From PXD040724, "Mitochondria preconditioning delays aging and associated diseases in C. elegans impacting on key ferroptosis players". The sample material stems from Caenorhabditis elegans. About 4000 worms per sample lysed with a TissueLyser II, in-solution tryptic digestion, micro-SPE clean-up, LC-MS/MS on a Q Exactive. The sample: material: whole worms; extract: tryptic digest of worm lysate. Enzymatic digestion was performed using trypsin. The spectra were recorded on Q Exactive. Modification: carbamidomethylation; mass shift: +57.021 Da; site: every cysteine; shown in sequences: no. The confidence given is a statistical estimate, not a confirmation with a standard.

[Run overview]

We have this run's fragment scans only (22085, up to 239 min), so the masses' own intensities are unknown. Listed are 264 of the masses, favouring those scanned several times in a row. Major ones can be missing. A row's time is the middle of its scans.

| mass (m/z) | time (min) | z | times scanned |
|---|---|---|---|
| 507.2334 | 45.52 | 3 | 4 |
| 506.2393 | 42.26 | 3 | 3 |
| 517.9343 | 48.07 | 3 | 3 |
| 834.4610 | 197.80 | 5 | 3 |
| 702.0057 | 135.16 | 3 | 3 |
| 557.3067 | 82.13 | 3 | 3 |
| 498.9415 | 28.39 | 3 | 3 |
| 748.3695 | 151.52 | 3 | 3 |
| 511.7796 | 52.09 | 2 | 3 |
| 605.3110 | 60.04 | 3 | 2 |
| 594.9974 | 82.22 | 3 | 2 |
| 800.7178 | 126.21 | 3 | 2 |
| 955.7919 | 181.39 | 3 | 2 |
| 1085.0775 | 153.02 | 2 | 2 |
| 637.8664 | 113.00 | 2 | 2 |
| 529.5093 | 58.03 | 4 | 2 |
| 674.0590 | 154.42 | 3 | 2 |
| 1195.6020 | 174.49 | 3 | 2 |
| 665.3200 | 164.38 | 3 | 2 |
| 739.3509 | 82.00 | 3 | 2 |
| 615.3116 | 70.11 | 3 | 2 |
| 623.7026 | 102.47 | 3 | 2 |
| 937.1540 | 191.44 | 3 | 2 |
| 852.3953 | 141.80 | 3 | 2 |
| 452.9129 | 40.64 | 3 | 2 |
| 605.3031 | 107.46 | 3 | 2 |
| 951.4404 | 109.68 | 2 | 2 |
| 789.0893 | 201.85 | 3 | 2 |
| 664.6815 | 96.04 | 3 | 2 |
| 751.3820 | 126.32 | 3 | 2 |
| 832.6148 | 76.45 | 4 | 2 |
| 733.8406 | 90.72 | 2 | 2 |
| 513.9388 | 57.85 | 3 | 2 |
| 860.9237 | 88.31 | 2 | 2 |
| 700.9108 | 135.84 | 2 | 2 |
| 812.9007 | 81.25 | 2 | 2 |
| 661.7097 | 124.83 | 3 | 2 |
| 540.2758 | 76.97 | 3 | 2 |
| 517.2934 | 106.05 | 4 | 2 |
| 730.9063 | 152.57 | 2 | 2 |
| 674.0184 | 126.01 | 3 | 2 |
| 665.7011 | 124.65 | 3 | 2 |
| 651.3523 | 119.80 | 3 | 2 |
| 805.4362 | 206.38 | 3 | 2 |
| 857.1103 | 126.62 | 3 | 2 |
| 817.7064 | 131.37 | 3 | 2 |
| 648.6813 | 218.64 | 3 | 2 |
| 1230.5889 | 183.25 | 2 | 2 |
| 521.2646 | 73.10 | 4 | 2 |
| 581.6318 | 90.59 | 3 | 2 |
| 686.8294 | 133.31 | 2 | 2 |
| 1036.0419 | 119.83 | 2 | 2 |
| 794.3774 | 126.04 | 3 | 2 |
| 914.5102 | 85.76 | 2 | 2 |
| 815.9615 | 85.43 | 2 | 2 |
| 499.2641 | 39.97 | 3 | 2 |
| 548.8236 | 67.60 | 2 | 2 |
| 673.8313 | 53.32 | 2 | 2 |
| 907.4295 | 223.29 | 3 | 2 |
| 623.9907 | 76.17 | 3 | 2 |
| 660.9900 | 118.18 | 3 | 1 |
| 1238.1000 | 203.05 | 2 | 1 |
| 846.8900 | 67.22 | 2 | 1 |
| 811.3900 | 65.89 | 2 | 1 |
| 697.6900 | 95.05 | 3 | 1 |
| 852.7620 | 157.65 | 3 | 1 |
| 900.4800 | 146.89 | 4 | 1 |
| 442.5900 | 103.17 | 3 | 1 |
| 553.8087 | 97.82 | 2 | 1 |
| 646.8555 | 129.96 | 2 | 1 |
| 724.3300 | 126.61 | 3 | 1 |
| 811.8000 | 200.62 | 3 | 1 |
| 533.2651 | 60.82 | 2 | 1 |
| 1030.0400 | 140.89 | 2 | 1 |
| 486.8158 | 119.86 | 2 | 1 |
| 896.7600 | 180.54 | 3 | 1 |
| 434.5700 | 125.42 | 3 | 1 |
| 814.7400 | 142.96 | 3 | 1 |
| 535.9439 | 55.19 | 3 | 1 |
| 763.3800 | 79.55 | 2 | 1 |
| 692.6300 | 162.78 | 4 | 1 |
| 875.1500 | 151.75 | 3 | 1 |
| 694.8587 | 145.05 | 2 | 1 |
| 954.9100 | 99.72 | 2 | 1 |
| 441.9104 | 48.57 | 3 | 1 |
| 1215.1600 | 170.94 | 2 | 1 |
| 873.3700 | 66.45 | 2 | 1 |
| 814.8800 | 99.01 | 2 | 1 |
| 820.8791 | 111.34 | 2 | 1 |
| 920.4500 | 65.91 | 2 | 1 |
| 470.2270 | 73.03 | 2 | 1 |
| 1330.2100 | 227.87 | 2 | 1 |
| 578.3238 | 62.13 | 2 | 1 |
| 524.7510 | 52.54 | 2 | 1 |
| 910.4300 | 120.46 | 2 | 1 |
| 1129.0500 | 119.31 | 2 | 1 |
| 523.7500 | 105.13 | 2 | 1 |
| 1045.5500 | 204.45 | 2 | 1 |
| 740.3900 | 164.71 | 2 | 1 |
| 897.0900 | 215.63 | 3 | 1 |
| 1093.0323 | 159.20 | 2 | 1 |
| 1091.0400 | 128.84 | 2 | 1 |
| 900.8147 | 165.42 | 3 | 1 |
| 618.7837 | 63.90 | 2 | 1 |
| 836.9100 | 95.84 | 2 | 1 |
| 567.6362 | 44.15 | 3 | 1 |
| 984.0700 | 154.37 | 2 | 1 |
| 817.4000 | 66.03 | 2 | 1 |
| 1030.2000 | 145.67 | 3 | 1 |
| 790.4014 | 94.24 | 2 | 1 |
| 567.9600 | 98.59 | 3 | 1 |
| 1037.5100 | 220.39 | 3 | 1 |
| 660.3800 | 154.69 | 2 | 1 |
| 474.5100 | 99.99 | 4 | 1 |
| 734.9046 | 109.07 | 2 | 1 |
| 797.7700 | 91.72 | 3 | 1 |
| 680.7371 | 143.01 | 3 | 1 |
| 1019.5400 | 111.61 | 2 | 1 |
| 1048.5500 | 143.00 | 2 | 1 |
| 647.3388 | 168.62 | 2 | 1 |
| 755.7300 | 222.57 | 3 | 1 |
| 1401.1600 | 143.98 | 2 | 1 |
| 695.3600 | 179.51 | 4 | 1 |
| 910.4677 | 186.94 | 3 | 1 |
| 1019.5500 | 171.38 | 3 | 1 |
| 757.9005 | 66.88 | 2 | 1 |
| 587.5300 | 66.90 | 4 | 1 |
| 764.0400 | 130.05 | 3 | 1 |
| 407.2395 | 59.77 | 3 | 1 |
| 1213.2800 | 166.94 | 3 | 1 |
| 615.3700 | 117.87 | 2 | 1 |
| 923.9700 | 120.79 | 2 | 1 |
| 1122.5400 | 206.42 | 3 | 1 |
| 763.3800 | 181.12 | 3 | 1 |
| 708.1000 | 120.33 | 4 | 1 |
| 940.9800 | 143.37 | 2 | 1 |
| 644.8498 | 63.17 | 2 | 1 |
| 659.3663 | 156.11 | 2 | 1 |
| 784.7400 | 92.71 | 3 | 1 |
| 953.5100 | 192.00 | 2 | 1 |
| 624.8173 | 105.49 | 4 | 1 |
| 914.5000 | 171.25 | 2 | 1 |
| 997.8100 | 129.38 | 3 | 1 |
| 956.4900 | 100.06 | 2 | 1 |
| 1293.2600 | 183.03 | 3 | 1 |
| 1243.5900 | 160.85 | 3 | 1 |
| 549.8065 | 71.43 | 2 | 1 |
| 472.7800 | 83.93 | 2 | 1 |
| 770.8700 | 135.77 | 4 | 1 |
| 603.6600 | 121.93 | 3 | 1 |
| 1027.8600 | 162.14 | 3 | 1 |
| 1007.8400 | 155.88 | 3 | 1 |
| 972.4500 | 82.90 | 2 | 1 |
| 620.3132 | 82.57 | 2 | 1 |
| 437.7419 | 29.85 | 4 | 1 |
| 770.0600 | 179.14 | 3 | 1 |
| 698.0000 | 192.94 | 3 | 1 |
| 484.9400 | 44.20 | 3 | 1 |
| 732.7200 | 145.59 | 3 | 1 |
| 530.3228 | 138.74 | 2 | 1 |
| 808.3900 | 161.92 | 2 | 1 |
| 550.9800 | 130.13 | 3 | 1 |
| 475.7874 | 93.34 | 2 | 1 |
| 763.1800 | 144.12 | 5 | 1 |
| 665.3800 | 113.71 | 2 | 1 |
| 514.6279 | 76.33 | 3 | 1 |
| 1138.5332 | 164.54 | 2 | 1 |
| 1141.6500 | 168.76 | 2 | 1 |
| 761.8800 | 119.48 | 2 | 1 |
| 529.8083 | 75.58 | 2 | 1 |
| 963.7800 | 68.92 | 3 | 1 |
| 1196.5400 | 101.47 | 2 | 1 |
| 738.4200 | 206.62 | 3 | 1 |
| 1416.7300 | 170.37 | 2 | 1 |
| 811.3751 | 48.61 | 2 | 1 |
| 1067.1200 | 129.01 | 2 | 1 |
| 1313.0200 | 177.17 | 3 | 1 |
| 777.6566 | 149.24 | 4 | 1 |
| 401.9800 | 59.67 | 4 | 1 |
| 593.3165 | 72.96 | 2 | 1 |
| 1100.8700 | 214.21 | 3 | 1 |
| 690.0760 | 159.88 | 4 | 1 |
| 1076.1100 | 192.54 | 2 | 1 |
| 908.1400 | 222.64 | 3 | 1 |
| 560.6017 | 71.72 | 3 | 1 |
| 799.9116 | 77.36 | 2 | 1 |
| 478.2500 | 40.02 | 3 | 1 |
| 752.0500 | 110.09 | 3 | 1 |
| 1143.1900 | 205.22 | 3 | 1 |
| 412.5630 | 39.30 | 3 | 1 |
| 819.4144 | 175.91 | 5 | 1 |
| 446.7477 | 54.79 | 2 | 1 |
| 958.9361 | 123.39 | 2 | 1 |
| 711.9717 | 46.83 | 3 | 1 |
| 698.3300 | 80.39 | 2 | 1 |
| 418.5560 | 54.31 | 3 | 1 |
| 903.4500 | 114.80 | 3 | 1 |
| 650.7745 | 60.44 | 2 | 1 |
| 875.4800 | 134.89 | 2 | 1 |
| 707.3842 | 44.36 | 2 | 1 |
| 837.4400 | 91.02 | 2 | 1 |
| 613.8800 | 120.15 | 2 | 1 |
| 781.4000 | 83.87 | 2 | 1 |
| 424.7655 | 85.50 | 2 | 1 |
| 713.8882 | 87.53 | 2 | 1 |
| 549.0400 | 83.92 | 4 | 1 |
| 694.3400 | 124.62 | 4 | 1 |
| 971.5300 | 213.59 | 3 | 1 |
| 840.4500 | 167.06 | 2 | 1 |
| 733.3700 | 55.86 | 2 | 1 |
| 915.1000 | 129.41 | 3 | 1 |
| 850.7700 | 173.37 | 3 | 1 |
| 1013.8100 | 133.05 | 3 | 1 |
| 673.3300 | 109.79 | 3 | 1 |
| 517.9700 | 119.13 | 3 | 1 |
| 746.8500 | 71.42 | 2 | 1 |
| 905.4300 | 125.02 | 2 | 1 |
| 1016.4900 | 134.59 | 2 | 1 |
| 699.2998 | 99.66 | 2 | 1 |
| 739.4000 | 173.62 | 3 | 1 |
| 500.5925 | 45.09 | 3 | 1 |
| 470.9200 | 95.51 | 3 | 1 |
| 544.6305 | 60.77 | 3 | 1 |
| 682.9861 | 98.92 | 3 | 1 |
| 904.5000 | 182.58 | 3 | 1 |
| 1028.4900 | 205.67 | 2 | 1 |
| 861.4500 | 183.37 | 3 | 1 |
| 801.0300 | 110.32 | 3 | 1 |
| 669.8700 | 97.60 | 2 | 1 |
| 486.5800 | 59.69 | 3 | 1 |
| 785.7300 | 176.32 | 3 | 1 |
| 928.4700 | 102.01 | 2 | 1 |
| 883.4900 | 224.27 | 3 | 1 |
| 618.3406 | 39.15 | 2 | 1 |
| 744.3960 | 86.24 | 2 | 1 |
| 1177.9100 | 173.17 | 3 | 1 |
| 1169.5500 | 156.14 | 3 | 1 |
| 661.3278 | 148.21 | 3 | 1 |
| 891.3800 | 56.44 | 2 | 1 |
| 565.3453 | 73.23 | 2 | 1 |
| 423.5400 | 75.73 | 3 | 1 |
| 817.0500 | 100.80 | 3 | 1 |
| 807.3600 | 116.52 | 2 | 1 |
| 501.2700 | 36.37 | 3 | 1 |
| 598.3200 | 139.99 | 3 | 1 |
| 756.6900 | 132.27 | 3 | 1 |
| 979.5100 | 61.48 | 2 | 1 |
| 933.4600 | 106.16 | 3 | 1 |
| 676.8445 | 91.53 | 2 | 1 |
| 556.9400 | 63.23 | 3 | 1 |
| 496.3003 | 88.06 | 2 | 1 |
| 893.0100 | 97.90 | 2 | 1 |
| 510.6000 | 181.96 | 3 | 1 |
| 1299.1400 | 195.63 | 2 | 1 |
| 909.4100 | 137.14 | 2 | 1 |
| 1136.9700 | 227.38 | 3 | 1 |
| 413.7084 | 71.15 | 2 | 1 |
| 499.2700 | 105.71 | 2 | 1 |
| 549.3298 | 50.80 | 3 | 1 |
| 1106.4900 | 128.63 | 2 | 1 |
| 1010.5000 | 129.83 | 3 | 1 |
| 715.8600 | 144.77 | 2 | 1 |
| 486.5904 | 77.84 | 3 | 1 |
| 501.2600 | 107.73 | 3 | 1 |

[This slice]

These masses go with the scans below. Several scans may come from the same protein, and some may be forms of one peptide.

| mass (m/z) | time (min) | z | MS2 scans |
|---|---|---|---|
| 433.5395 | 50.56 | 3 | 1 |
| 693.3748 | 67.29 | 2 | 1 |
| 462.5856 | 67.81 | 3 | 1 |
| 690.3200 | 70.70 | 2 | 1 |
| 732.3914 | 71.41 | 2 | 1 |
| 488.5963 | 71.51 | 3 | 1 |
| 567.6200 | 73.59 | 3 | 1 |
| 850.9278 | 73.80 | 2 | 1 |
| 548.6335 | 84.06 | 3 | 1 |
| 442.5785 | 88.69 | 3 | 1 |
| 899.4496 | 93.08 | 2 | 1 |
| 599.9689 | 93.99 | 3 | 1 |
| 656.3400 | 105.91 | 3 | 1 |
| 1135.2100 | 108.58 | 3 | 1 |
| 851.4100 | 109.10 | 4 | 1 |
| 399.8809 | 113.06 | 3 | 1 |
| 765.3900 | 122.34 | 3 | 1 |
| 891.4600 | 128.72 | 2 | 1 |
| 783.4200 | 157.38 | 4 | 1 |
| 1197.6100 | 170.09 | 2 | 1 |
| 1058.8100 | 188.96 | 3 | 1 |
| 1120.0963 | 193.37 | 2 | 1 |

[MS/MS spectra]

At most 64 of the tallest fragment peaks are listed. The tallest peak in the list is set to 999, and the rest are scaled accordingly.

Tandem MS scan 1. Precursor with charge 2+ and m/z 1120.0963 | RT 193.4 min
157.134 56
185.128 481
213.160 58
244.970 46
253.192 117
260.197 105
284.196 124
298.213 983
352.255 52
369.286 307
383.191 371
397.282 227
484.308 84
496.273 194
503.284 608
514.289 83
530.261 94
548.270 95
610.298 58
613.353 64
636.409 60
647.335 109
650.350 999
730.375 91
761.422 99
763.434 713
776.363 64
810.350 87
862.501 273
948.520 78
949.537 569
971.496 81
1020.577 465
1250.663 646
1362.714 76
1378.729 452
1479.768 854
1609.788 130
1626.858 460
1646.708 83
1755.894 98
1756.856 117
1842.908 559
Peaks accounted for: 260.197 is y2, 503.284 is y5, 650.350 is y6, 763.434 is y7, 862.501 is y8, 949.537 is y9, 1020.577 is y10, 1250.663 is y12, 1378.729 is y13, 1479.768 is y14, 1626.858 is y15, 1755.894 is y16, 1842.908 is y17, 971.496 is y18²⁺, 185.128 is b2, 298.213 is b3, 397.282 is b4, 484.308 is b5, 613.353 is b6, 157.134 is a2, 369.286 is a4, 213.160 is internal-LV, 284.196 is internal-ALV
Possible identities:
* LALVSEFTQETASVIFGGEIK (prob. 99%)
Source protein: Protein disulfide-isomerase 2 (pdi-2, Q17770)

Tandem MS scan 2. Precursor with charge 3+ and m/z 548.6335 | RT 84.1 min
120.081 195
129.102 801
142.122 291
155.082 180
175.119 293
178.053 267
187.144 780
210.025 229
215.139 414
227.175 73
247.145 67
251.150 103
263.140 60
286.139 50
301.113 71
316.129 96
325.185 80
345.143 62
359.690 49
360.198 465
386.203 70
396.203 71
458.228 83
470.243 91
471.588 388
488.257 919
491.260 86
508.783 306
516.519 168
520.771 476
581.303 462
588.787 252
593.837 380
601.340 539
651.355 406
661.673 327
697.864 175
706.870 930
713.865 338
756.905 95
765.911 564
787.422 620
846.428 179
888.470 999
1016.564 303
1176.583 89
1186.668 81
Peaks accounted for: 175.119 is y1, 360.198 is y3, 488.257 is y4, 601.340 is y5, 787.422 is y6, 888.470 is y7, 1016.564 is y8, 508.783 is y8²⁺, 1186.668 is y10, 593.837 is y10²⁺, 651.355 is y11²⁺, 765.911 is y13²⁺, 215.139 is b2, 458.228 is b4, 706.870 is y12-NH3²⁺, 756.905 is y13-H2O²⁺, 325.185 is b3-H2O, 187.144 is a2, 286.139 is internal-DGL, 301.113 is internal-QDG, 345.143 is internal-TQD
Possible identities:
* LTQDGLKTWIQANR (prob. 99%)
Source protein: Protein disulfide-isomerase 2 (pdi-2, Q17770)

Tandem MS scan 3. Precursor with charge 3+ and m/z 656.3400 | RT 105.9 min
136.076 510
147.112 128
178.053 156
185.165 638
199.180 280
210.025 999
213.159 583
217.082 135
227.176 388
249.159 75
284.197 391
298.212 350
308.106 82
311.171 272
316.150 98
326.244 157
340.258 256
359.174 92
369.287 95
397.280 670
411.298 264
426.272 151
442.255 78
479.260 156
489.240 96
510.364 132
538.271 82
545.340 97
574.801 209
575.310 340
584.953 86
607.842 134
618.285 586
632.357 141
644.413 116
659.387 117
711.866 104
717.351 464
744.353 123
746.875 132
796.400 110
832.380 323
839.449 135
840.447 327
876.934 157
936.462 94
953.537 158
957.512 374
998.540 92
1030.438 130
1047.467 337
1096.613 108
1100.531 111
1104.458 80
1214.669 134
Peaks accounted for: 489.240 is y4, 618.285 is y5, 717.351 is y6, 359.174 is y6²⁺, 832.380 is y7, 1047.467 is y9, 545.340 is b5, 644.413 is b6, 1030.438 is y9-NH3, 316.150 is internal-TDV, 136.076 is Imm-Y
Possible identities:
* GKVLFVYINTDVEENAR (prob. 90%)
Source protein: Protein disulfide-isomerase 2 (pdi-2, Q17770)

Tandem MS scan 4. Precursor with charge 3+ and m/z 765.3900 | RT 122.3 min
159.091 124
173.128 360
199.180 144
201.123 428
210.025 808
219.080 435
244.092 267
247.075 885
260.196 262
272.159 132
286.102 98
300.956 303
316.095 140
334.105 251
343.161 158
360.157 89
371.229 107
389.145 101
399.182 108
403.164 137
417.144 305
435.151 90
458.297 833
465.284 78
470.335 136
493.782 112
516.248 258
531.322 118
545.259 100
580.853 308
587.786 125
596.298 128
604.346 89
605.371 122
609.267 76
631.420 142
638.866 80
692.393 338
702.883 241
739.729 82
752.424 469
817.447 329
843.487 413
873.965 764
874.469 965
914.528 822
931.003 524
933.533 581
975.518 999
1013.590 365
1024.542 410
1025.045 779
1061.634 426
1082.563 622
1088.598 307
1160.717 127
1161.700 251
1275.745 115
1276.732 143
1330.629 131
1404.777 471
Peaks accounted for: 260.196 is y2, 458.297 is y4, 605.371 is y5, 692.393 is y6, 933.533 is y8, 1061.634 is y9, 531.322 is y9²⁺, 1160.717 is y10, 580.853 is y10²⁺, 1275.745 is y11, 1404.777 is y12, 702.883 is y12²⁺, 752.424 is y13²⁺, 873.965 is y15²⁺, 1024.542 is y18²⁺, 247.075 is b2, 334.105 is b3, 435.151 is b4, 316.095 is b3-H2O, 417.144 is b4-H2O, 219.080 is a2, 244.092 is internal-NE, 343.161 is internal-NEV, 874.469 is y15²⁺ iso1, 1025.045 is y18²⁺ iso1
Possible identities:
* MDSTLNEVEDVKIQSFPTIK (prob. 99%)
Source protein: Protein disulfide-isomerase 2 (pdi-2, Q17770)

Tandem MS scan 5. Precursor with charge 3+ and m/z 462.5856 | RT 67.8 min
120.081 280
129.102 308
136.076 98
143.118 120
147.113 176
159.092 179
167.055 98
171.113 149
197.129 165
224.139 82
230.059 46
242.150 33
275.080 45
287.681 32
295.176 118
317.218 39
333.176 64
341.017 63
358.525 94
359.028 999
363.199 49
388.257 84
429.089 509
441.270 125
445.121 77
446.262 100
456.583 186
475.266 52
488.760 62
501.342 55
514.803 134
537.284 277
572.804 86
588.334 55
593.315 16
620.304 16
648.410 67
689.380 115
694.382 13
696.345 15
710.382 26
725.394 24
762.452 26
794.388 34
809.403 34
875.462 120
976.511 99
Peaks accounted for: 147.113 is y1, 333.176 is y3, 446.262 is y4, 287.681 is y5²⁺, 689.380 is y6, 875.462 is y7, 976.511 is y8, 488.760 is y8²⁺, 537.284 is y9²⁺, 358.525 is y9³⁺, 572.804 is y10²⁺, 242.150 is b2, 129.102 is y1-H2O, 224.139 is b2-H2O, 295.176 is b3-H2O, 794.388 is b7-H2O, 456.583 is precursor-H2O³⁺, 159.092 is Imm-W
Possible identities:
* QLAPTWDKLGEK (prob. 99%)
Source protein: Protein disulfide-isomerase 2 (pdi-2, Q17770)

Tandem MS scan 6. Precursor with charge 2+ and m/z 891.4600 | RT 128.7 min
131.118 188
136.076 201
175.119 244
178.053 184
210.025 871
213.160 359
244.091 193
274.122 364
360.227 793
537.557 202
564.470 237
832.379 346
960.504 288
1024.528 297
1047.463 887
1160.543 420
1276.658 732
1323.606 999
Peaks accounted for: 175.119 is y1, 832.379 is y7, 1047.463 is y9, 1160.543 is y10, 1323.606 is y11, 213.160 is b2, 360.227 is b3, 1276.658 is b11-NH3, 244.091 is internal-EN, 136.076 is Imm-Y
Possible identities:
* VLFVYINTDVEENAR (prob. 99%)
Source protein: Protein disulfide-isomerase 2 (pdi-2, Q17770)

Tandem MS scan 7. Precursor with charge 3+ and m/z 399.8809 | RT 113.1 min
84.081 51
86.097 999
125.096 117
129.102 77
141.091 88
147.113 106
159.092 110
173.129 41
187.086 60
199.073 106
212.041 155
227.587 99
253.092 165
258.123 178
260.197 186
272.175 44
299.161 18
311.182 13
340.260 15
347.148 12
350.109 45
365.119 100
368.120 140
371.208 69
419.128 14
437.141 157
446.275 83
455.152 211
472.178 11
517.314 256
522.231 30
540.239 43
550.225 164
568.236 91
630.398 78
Peaks accounted for: 147.113 is y1, 260.197 is y2, 446.275 is y3, 517.314 is y4, 630.398 is y5, 253.092 is b2, 368.120 is b3, 455.152 is b4, 568.236 is b5, 129.102 is y1-H2O, 350.109 is b3-H2O, 437.141 is b4-H2O, 550.225 is b5-H2O, 540.239 is a5, 258.123 is internal-AW, 371.208 is internal-IAW, 84.081 is Imm-K-NH3, 86.097 is Imm-L/I, 159.092 is Imm-W
Possible identities:
* DHDSIIAWLK (prob. 99%)
Source protein: Protein disulfide-isomerase 2 (pdi-2, Q17770)

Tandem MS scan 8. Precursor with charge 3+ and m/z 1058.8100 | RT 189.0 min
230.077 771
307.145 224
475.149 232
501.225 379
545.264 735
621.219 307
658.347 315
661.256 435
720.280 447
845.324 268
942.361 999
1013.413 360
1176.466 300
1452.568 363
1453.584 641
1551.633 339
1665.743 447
Peaks accounted for: 307.145 is y2, 501.225 is y4, 661.256 is y5, 230.077 is b2, 621.219 is b5, 720.280 is b6, 475.149 is b4-NH3
Possible identities:
* DNFDEVINGNEFILVEFYAPWCGHCK picked at isotope +1 (prob. 30%)
* DNFDEVIN(deam)GNEFILVEFYAPWCGHCK (prob. 20%)
* DNFDEVINGN(deam)EFILVEFYAPWCGHCK (prob. 5%)
* another sequence or form (prob. 45%)
Either deamidation, or the instrument picked a heavier isotope.
Source protein: Protein disulfide-isomerase 2 (pdi-2, Q17770), if the peptide is right

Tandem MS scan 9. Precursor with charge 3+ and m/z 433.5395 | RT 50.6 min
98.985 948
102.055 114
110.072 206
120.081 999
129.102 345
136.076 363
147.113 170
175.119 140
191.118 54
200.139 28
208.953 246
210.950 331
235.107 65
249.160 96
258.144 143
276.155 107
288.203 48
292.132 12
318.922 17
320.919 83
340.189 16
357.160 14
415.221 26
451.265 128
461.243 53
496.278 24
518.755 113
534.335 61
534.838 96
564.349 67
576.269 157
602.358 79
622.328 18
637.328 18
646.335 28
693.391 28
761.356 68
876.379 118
Peaks accounted for: 147.113 is y1, 276.155 is y2, 461.243 is y8²⁺, 518.755 is y9²⁺, 576.269 is y10²⁺, 761.356 is b7, 129.102 is y1-H2O, 258.144 is y2-H2O, 235.107 is a2, 102.055 is Imm-E, 120.081 is Imm-F
Possible identities:
* FDDGRVAFDEK (prob. 99%)
Source protein: Protein disulfide-isomerase 2 (pdi-2, Q17770)

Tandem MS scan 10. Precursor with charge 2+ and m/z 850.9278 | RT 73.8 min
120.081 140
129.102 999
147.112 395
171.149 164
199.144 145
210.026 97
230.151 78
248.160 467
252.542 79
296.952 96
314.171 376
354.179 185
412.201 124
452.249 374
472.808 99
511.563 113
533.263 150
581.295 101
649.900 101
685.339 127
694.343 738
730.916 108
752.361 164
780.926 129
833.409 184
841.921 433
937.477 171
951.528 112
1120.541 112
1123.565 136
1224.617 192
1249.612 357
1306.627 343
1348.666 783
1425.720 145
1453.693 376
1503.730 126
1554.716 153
Peaks accounted for: 147.112 is y1, 248.160 is y2, 452.249 is y4, 581.295 is y5, 951.528 is y8, 1123.565 is y10, 1224.617 is y11, 694.343 is y12²⁺, 199.144 is b2, 314.171 is b3, 1249.612 is b11, 1306.627 is b12, 1453.693 is b13, 1554.716 is b14, 129.102 is y1-H2O, 230.151 is y2-H2O, 685.339 is y12-H2O²⁺, 171.149 is a2, 841.921 is precursor-H2O²⁺, 120.081 is Imm-F
Possible identities:
* VVDYTGDRTIEGFTK (prob. 99%)
Source protein: Protein disulfide-isomerase 2 (pdi-2, Q17770)

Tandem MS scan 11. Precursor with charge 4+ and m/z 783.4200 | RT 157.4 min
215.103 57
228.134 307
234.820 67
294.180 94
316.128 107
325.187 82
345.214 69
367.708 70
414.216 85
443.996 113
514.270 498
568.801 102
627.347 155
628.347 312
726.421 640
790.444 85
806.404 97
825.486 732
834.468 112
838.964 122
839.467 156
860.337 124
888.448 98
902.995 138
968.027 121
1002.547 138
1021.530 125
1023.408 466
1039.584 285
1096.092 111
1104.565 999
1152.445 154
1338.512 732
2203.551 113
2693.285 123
Peaks accounted for: 294.180 is y2, 514.270 is y4, 627.347 is y5, 726.421 is y6, 825.486 is y7, 1039.584 is y9, 568.801 is b12²⁺, 838.964 is b17²⁺, 902.995 is b18²⁺, 228.134 is a3, 325.187 is internal-GPVA, 839.467 is b17²⁺ iso1
Possible identities:
* TGPVAKPLADADAVKELQESADVVVIGYFK (prob. 90%)
Source protein: Protein disulfide-isomerase 2 (pdi-2, Q17770)

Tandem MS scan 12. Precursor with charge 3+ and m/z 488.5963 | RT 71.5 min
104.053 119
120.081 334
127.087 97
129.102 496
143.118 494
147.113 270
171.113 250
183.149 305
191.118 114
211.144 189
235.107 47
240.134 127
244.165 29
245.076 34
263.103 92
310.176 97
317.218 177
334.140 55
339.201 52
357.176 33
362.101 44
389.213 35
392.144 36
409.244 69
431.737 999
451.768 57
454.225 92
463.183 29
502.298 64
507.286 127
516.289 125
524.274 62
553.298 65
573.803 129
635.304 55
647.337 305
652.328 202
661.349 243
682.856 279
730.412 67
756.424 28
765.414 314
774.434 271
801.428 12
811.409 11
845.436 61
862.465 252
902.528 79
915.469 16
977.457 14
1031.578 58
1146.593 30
Peaks accounted for: 147.113 is y1, 317.218 is y3, 661.349 is y6, 774.434 is y7, 902.528 is y8, 451.768 is y8²⁺, 1031.578 is y9, 516.289 is y9²⁺, 1146.593 is y10, 573.803 is y10²⁺, 647.337 is y11²⁺, 682.856 is y12²⁺, 171.113 is b2, 129.102 is y1-H2O, 756.424 is y7-H2O, 507.286 is y9-H2O²⁺, 143.118 is a2, 235.107 is internal-FD-CO, 245.076 is internal-DE, 263.103 is internal-FD, 334.140 is internal-AFD, 392.144 is internal-FDE, 463.183 is internal-AFDE, 120.081 is Imm-F
Possible identities:
* VAFDEKLTQDGLK (prob. 99%)
Source protein: Protein disulfide-isomerase 2 (pdi-2, Q17770)

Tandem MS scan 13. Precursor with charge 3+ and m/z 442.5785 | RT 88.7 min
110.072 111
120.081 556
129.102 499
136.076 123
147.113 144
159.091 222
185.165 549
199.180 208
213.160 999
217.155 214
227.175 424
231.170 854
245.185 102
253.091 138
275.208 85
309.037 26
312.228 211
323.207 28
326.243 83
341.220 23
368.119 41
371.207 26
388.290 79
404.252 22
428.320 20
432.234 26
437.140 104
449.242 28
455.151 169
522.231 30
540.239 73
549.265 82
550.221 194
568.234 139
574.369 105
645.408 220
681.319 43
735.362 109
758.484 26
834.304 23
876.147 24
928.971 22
Relative to scan 7, this peptide measures about 128.09 Da heavier. Recurring here: scan 7's b2, b3, b4, b5 and y1. Moved by the same mass: scan 7's y2 to 388.290 (y3 here), y3 to 574.369 (y4 here), y4 to 645.408 (y5 here), y5 to 758.484 (y6 here).
Peaks accounted for: 147.113 is y1, 275.208 is y2, 388.290 is y3, 574.369 is y4, 645.408 is y5, 323.207 is y5²⁺, 758.484 is y6, 253.091 is b2, 368.119 is b3, 455.151 is b4, 568.234 is b5, 681.319 is b6, 129.102 is y1-H2O, 437.140 is b4-H2O, 550.221 is b5-H2O, 540.239 is a5, 371.207 is internal-IAW, 110.072 is Imm-H, 159.091 is Imm-W
Possible identities:
* DHDSIIAWLKK (prob. 99%)
Source protein: Protein disulfide-isomerase 2 (pdi-2, Q17770)

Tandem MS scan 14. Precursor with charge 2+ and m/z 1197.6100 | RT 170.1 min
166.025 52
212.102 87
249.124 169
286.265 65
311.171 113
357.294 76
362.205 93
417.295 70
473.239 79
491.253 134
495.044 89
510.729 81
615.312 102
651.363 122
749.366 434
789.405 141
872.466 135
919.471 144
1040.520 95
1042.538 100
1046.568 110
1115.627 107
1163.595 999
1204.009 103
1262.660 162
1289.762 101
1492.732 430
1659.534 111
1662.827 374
Peaks accounted for: 749.366 is y7, 919.471 is y9, 1163.595 is y11, 1262.660 is y12, 1492.732 is y14, 1662.827 is y16, 249.124 is b2, 362.205 is b3, 491.253 is b4, 789.405 is b8, 473.239 is b4-H2O
Possible identities:
* TFLEVAAGIDDVPFGISTEDAVK (prob. 90%)
Source protein: Protein disulfide-isomerase 2 (pdi-2, Q17770)

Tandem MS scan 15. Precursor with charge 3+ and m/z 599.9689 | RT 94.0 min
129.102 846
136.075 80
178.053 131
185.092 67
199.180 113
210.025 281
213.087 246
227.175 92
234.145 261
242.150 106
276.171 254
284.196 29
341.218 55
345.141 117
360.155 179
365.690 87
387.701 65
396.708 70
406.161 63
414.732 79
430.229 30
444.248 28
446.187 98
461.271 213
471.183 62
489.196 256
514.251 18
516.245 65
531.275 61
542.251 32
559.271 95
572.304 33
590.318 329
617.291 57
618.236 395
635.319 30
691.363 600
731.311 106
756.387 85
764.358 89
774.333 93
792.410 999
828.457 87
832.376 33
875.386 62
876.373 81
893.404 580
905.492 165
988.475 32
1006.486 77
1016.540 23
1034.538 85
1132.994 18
Peaks accounted for: 234.145 is y2, 461.271 is y4, 590.318 is y5, 691.363 is y6, 792.410 is y7, 396.708 is y7²⁺, 905.492 is y8, 1034.538 is y9, 276.171 is b2, 635.319 is b5, 764.358 is b6, 893.404 is b7, 1006.486 is b8, 129.102 is y1-H2O, 444.248 is y4-NH3, 572.304 is y5-H2O, 387.701 is y7-H2O²⁺, 875.386 is b7-H2O, 876.373 is b7-NH3, 988.475 is b8-H2O, 185.092 is internal-PD-CO, 213.087 is internal-PD, 345.141 is internal-TEN, 360.155 is internal-PDF, 406.161 is internal-FEE, 446.187 is internal-TTEN, 489.196 is internal-PDFE
Possible identities:
* FKPDFEEITTENISK (prob. 99%)
Source protein: Protein disulfide-isomerase 2 (pdi-2, Q17770)

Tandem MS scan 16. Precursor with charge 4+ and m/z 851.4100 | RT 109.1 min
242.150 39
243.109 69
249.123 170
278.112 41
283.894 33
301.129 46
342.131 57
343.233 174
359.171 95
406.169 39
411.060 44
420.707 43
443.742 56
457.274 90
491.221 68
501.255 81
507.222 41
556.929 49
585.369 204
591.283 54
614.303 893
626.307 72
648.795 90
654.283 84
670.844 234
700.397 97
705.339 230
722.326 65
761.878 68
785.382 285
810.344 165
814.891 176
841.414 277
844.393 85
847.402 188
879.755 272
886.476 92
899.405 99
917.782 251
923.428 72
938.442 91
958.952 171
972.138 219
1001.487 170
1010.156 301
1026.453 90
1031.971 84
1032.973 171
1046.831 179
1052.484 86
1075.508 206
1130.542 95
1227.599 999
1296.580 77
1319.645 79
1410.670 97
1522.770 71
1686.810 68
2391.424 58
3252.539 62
Peaks accounted for: 343.233 is y3, 457.274 is y4, 585.369 is y5, 700.397 is y6, 886.476 is y7, 443.742 is y7²⁺, 1001.487 is y8, 501.255 is y8²⁺, 1130.542 is y9, 1227.599 is y10, 614.303 is y10²⁺, 670.844 is y11²⁺, 1075.508 is y18²⁺, 249.123 is b2, 491.221 is b4, 654.283 is b5, 1026.453 is b9, 1031.971 is b18²⁺, 359.171 is b3-H2O, 243.109 is internal-QN, 278.112 is internal-NY, 342.131 is internal-PED, 406.169 is internal-QNY, 507.222 is internal-TQNY
Possible identities:
* FTQNYLDGSVKPHLMSEDIPEDWDKNPVK (prob. 99%)
Source protein: Protein disulfide-isomerase 2 (pdi-2, Q17770)

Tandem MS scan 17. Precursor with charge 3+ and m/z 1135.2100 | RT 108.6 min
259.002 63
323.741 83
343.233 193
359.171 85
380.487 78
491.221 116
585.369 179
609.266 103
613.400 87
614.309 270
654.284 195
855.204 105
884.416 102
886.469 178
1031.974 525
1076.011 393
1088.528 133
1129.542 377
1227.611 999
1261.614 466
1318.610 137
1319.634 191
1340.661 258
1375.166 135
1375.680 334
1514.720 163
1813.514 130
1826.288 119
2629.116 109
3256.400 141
Peaks accounted for: 343.233 is y3, 585.369 is y5, 886.469 is y7, 1227.611 is y10, 614.309 is y10²⁺, 1340.661 is y11, 1318.610 is y23²⁺, 1375.166 is y24²⁺, 491.221 is b4, 654.284 is b5, 1031.974 is b18²⁺, 1088.528 is b19²⁺, 359.171 is b3-H2O
Possible identities:
* FTQNYLDGSVKPHLMSEDIPEDWDKNPVK picked at isotope +1 (prob. 90%)
Source protein: Protein disulfide-isomerase 2 (pdi-2, Q17770)

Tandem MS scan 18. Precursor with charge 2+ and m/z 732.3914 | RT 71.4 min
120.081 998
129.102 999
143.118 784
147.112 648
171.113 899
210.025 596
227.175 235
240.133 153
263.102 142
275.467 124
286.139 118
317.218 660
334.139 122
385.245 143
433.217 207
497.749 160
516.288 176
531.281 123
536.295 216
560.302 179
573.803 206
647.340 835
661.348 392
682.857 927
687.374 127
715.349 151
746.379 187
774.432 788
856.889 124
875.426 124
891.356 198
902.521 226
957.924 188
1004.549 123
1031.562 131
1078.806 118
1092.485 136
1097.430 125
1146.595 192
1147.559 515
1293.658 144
The same neutral mass as scan 12, in a different charge state and at about the same time. Recurring here: that scan's y7, y8, y9, y9²⁺, y10, y10²⁺, y11²⁺ and y12²⁺.
Peaks accounted for: 147.112 is y1, 317.218 is y3, 560.302 is y5, 661.348 is y6, 774.432 is y7, 902.521 is y8, 1031.562 is y9, 516.288 is y9²⁺, 1146.595 is y10, 573.803 is y10²⁺, 1293.658 is y11, 647.340 is y11²⁺, 682.857 is y12²⁺, 171.113 is b2, 1147.559 is b10, 129.102 is y1-H2O, 143.118 is a2, 263.102 is internal-FD, 286.139 is internal-DGL, 334.139 is internal-AFD, 120.081 is Imm-F
Possible identities:
* VAFDEKLTQDGLK (prob. 99%)
Source protein: Protein disulfide-isomerase 2 (pdi-2, Q17770)

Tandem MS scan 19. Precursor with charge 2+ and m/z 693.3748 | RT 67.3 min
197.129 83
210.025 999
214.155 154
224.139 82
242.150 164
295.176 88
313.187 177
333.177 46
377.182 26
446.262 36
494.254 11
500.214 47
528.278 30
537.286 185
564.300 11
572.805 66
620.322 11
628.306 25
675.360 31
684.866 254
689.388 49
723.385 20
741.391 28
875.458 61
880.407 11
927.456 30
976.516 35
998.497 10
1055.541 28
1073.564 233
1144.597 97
Same neutral mass as scan 5, at another charge. The peaks in common include scan 5's b2, y3, y4, y6, y7, y8, y9²⁺ and y10²⁺.
Peaks accounted for: 333.177 is y3, 446.262 is y4, 689.388 is y6, 875.458 is y7, 976.516 is y8, 1073.564 is y9, 537.286 is y9²⁺, 1144.597 is y10, 572.805 is y10²⁺, 242.150 is b2, 313.187 is b3, 620.322 is b11²⁺, 528.278 is y9-H2O²⁺, 224.139 is b2-H2O, 295.176 is b3-H2O, 214.155 is a2, 684.866 is precursor-NH3²⁺, 500.214 is internal-PTWD, 628.306 is internal-PTWDK, 741.391 is internal-PTWDKL
Possible identities:
* QLAPTWDKLGEK (prob. 99%)
Source protein: Protein disulfide-isomerase 2 (pdi-2, Q17770)

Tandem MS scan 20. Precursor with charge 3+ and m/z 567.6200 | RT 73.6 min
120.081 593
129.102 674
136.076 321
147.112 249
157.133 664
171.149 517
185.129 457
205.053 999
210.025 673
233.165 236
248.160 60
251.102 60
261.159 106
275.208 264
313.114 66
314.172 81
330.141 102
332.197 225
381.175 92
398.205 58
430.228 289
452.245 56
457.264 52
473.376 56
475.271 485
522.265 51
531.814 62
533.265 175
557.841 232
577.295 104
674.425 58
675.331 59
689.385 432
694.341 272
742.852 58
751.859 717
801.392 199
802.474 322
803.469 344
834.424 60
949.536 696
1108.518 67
Same neutral mass as scan 10, in a different charge state and at about the same time. Shared peaks include scan 10's b3, y1, y2, y4 and y12²⁺.
Peaks accounted for: 147.112 is y1, 248.160 is y2, 452.245 is y4, 694.341 is y12²⁺, 751.859 is y13²⁺, 801.392 is y14²⁺, 314.172 is b3, 129.102 is y1-H2O, 742.852 is y13-H2O²⁺, 171.149 is a2, 120.081 is Imm-F, 136.076 is Imm-Y
Possible identities:
* VVDYTGDRTIEGFTK (prob. 90%)
Source protein: Protein disulfide-isomerase 2 (pdi-2, Q17770)
Probably co-isolated: SNQILFPDAK (2+), giving 330.141 is b3, 430.228 is y4, 577.295 is y5, 803.469 is y7

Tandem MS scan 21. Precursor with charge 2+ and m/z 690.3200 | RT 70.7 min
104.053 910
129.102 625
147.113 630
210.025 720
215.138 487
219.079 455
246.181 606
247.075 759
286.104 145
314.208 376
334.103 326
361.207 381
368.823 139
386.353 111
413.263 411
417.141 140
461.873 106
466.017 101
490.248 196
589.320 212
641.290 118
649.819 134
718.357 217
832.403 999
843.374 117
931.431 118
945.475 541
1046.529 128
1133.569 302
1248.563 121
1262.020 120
Against scan 4, the neutral mass is about 914.52 Da lighter. The peaks in common include that scan's b2 and b3. Moved by the same mass: scan 4's y9 to 147.113 (y1 here), y12 to 490.248 (y4 here).
Peaks accounted for: 147.113 is y1, 246.181 is y2, 361.207 is y3, 490.248 is y4, 589.320 is y5, 718.357 is y6, 832.403 is y7, 945.475 is y8, 1046.529 is y9, 1133.569 is y10, 247.075 is b2, 334.103 is b3, 129.102 is y1-H2O, 417.141 is b4-H2O, 219.079 is a2, 215.138 is internal-TL, 104.053 is Imm-M
Possible identities:
* MDSTLNEVEDVK (prob. 99%)
Source protein: Protein disulfide-isomerase 2 (pdi-2, Q17770)

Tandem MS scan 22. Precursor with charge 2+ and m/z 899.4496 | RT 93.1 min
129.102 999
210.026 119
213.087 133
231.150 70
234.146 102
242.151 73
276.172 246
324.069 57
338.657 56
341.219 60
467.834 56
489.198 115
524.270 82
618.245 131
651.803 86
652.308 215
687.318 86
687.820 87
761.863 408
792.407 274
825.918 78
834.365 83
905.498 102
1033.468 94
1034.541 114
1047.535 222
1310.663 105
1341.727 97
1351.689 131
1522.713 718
The same neutral mass as scan 15, in a different charge state. Recurring here: scan 15's b2, y2, y7, y8 and y9.
Peaks accounted for: 234.146 is y2, 792.407 is y7, 905.498 is y8, 1034.541 is y9, 1310.663 is y11, 761.863 is y13²⁺, 825.918 is y14²⁺, 276.172 is b2, 129.102 is y1-H2O, 213.087 is internal-PD, 489.198 is internal-PDFE, 618.245 is internal-PDFEE
Possible identities:
* FKPDFEEITTENISK (prob. 99%)
Source protein: Protein disulfide-isomerase 2 (pdi-2, Q17770)

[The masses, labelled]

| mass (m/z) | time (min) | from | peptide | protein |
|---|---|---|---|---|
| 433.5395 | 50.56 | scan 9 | FDDGRVAFDEK | pdi-2 |
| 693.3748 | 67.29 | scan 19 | QLAPTWDKLGEK | pdi-2 |
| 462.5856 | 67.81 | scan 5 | QLAPTWDKLGEK | pdi-2 |
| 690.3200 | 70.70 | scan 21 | MDSTLNEVEDVK | pdi-2 |
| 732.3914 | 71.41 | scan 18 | VAFDEKLTQDGLK | pdi-2 |
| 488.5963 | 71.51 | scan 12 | VAFDEKLTQDGLK | pdi-2 |
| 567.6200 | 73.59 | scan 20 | VVDYTGDRTIEGFTK | pdi-2 |
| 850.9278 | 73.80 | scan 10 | VVDYTGDRTIEGFTK | pdi-2 |
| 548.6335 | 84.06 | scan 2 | LTQDGLKTWIQANR | pdi-2 |
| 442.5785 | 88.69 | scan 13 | DHDSIIAWLKK | pdi-2 |
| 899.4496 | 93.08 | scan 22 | FKPDFEEITTENISK | pdi-2 |
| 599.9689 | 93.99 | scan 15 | FKPDFEEITTENISK | pdi-2 |
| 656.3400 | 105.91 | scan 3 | GKVLFVYINTDVEENAR | pdi-2 |
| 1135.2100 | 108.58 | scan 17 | FTQNYLDGSVKPHLMSEDIPEDWDKNPVK picked at isotope +1 | pdi-2 |
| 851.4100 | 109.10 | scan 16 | FTQNYLDGSVKPHLMSEDIPEDWDKNPVK | pdi-2 |
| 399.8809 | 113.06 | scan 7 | DHDSIIAWLK | pdi-2 |
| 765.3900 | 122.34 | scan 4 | MDSTLNEVEDVKIQSFPTIK | pdi-2 |
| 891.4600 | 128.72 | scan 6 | VLFVYINTDVEENAR | pdi-2 |
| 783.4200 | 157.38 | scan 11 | TGPVAKPLADADAVKELQESADVVVIGYFK | pdi-2 |
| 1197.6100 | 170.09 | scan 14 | TFLEVAAGIDDVPFGISTEDAVK | pdi-2 |
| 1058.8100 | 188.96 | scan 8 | DNFDEVINGNEFILVEFYAPWCGHCK picked at isotope +1 (only a guess) | pdi-2, if the peptide is right |
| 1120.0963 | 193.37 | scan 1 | LALVSEFTQETASVIFGGEIK | pdi-2 |

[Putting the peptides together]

- Scans 1, 2, 3, 4, 5, 6, 7, 9, 10, 11, 12, 13, 14, 15, 16, 17, 18, 19, 20, 21 and 22: 16 peptides of Protein disulfide-isomerase 2 (pdi-2, Q17770). These scans cover residues 117-127, 129-158, 167-189, 205-250, 280-296, 323-366, 398-409, 421-440 and 449-463 of its 493 residues. Scan 8 may belong here too.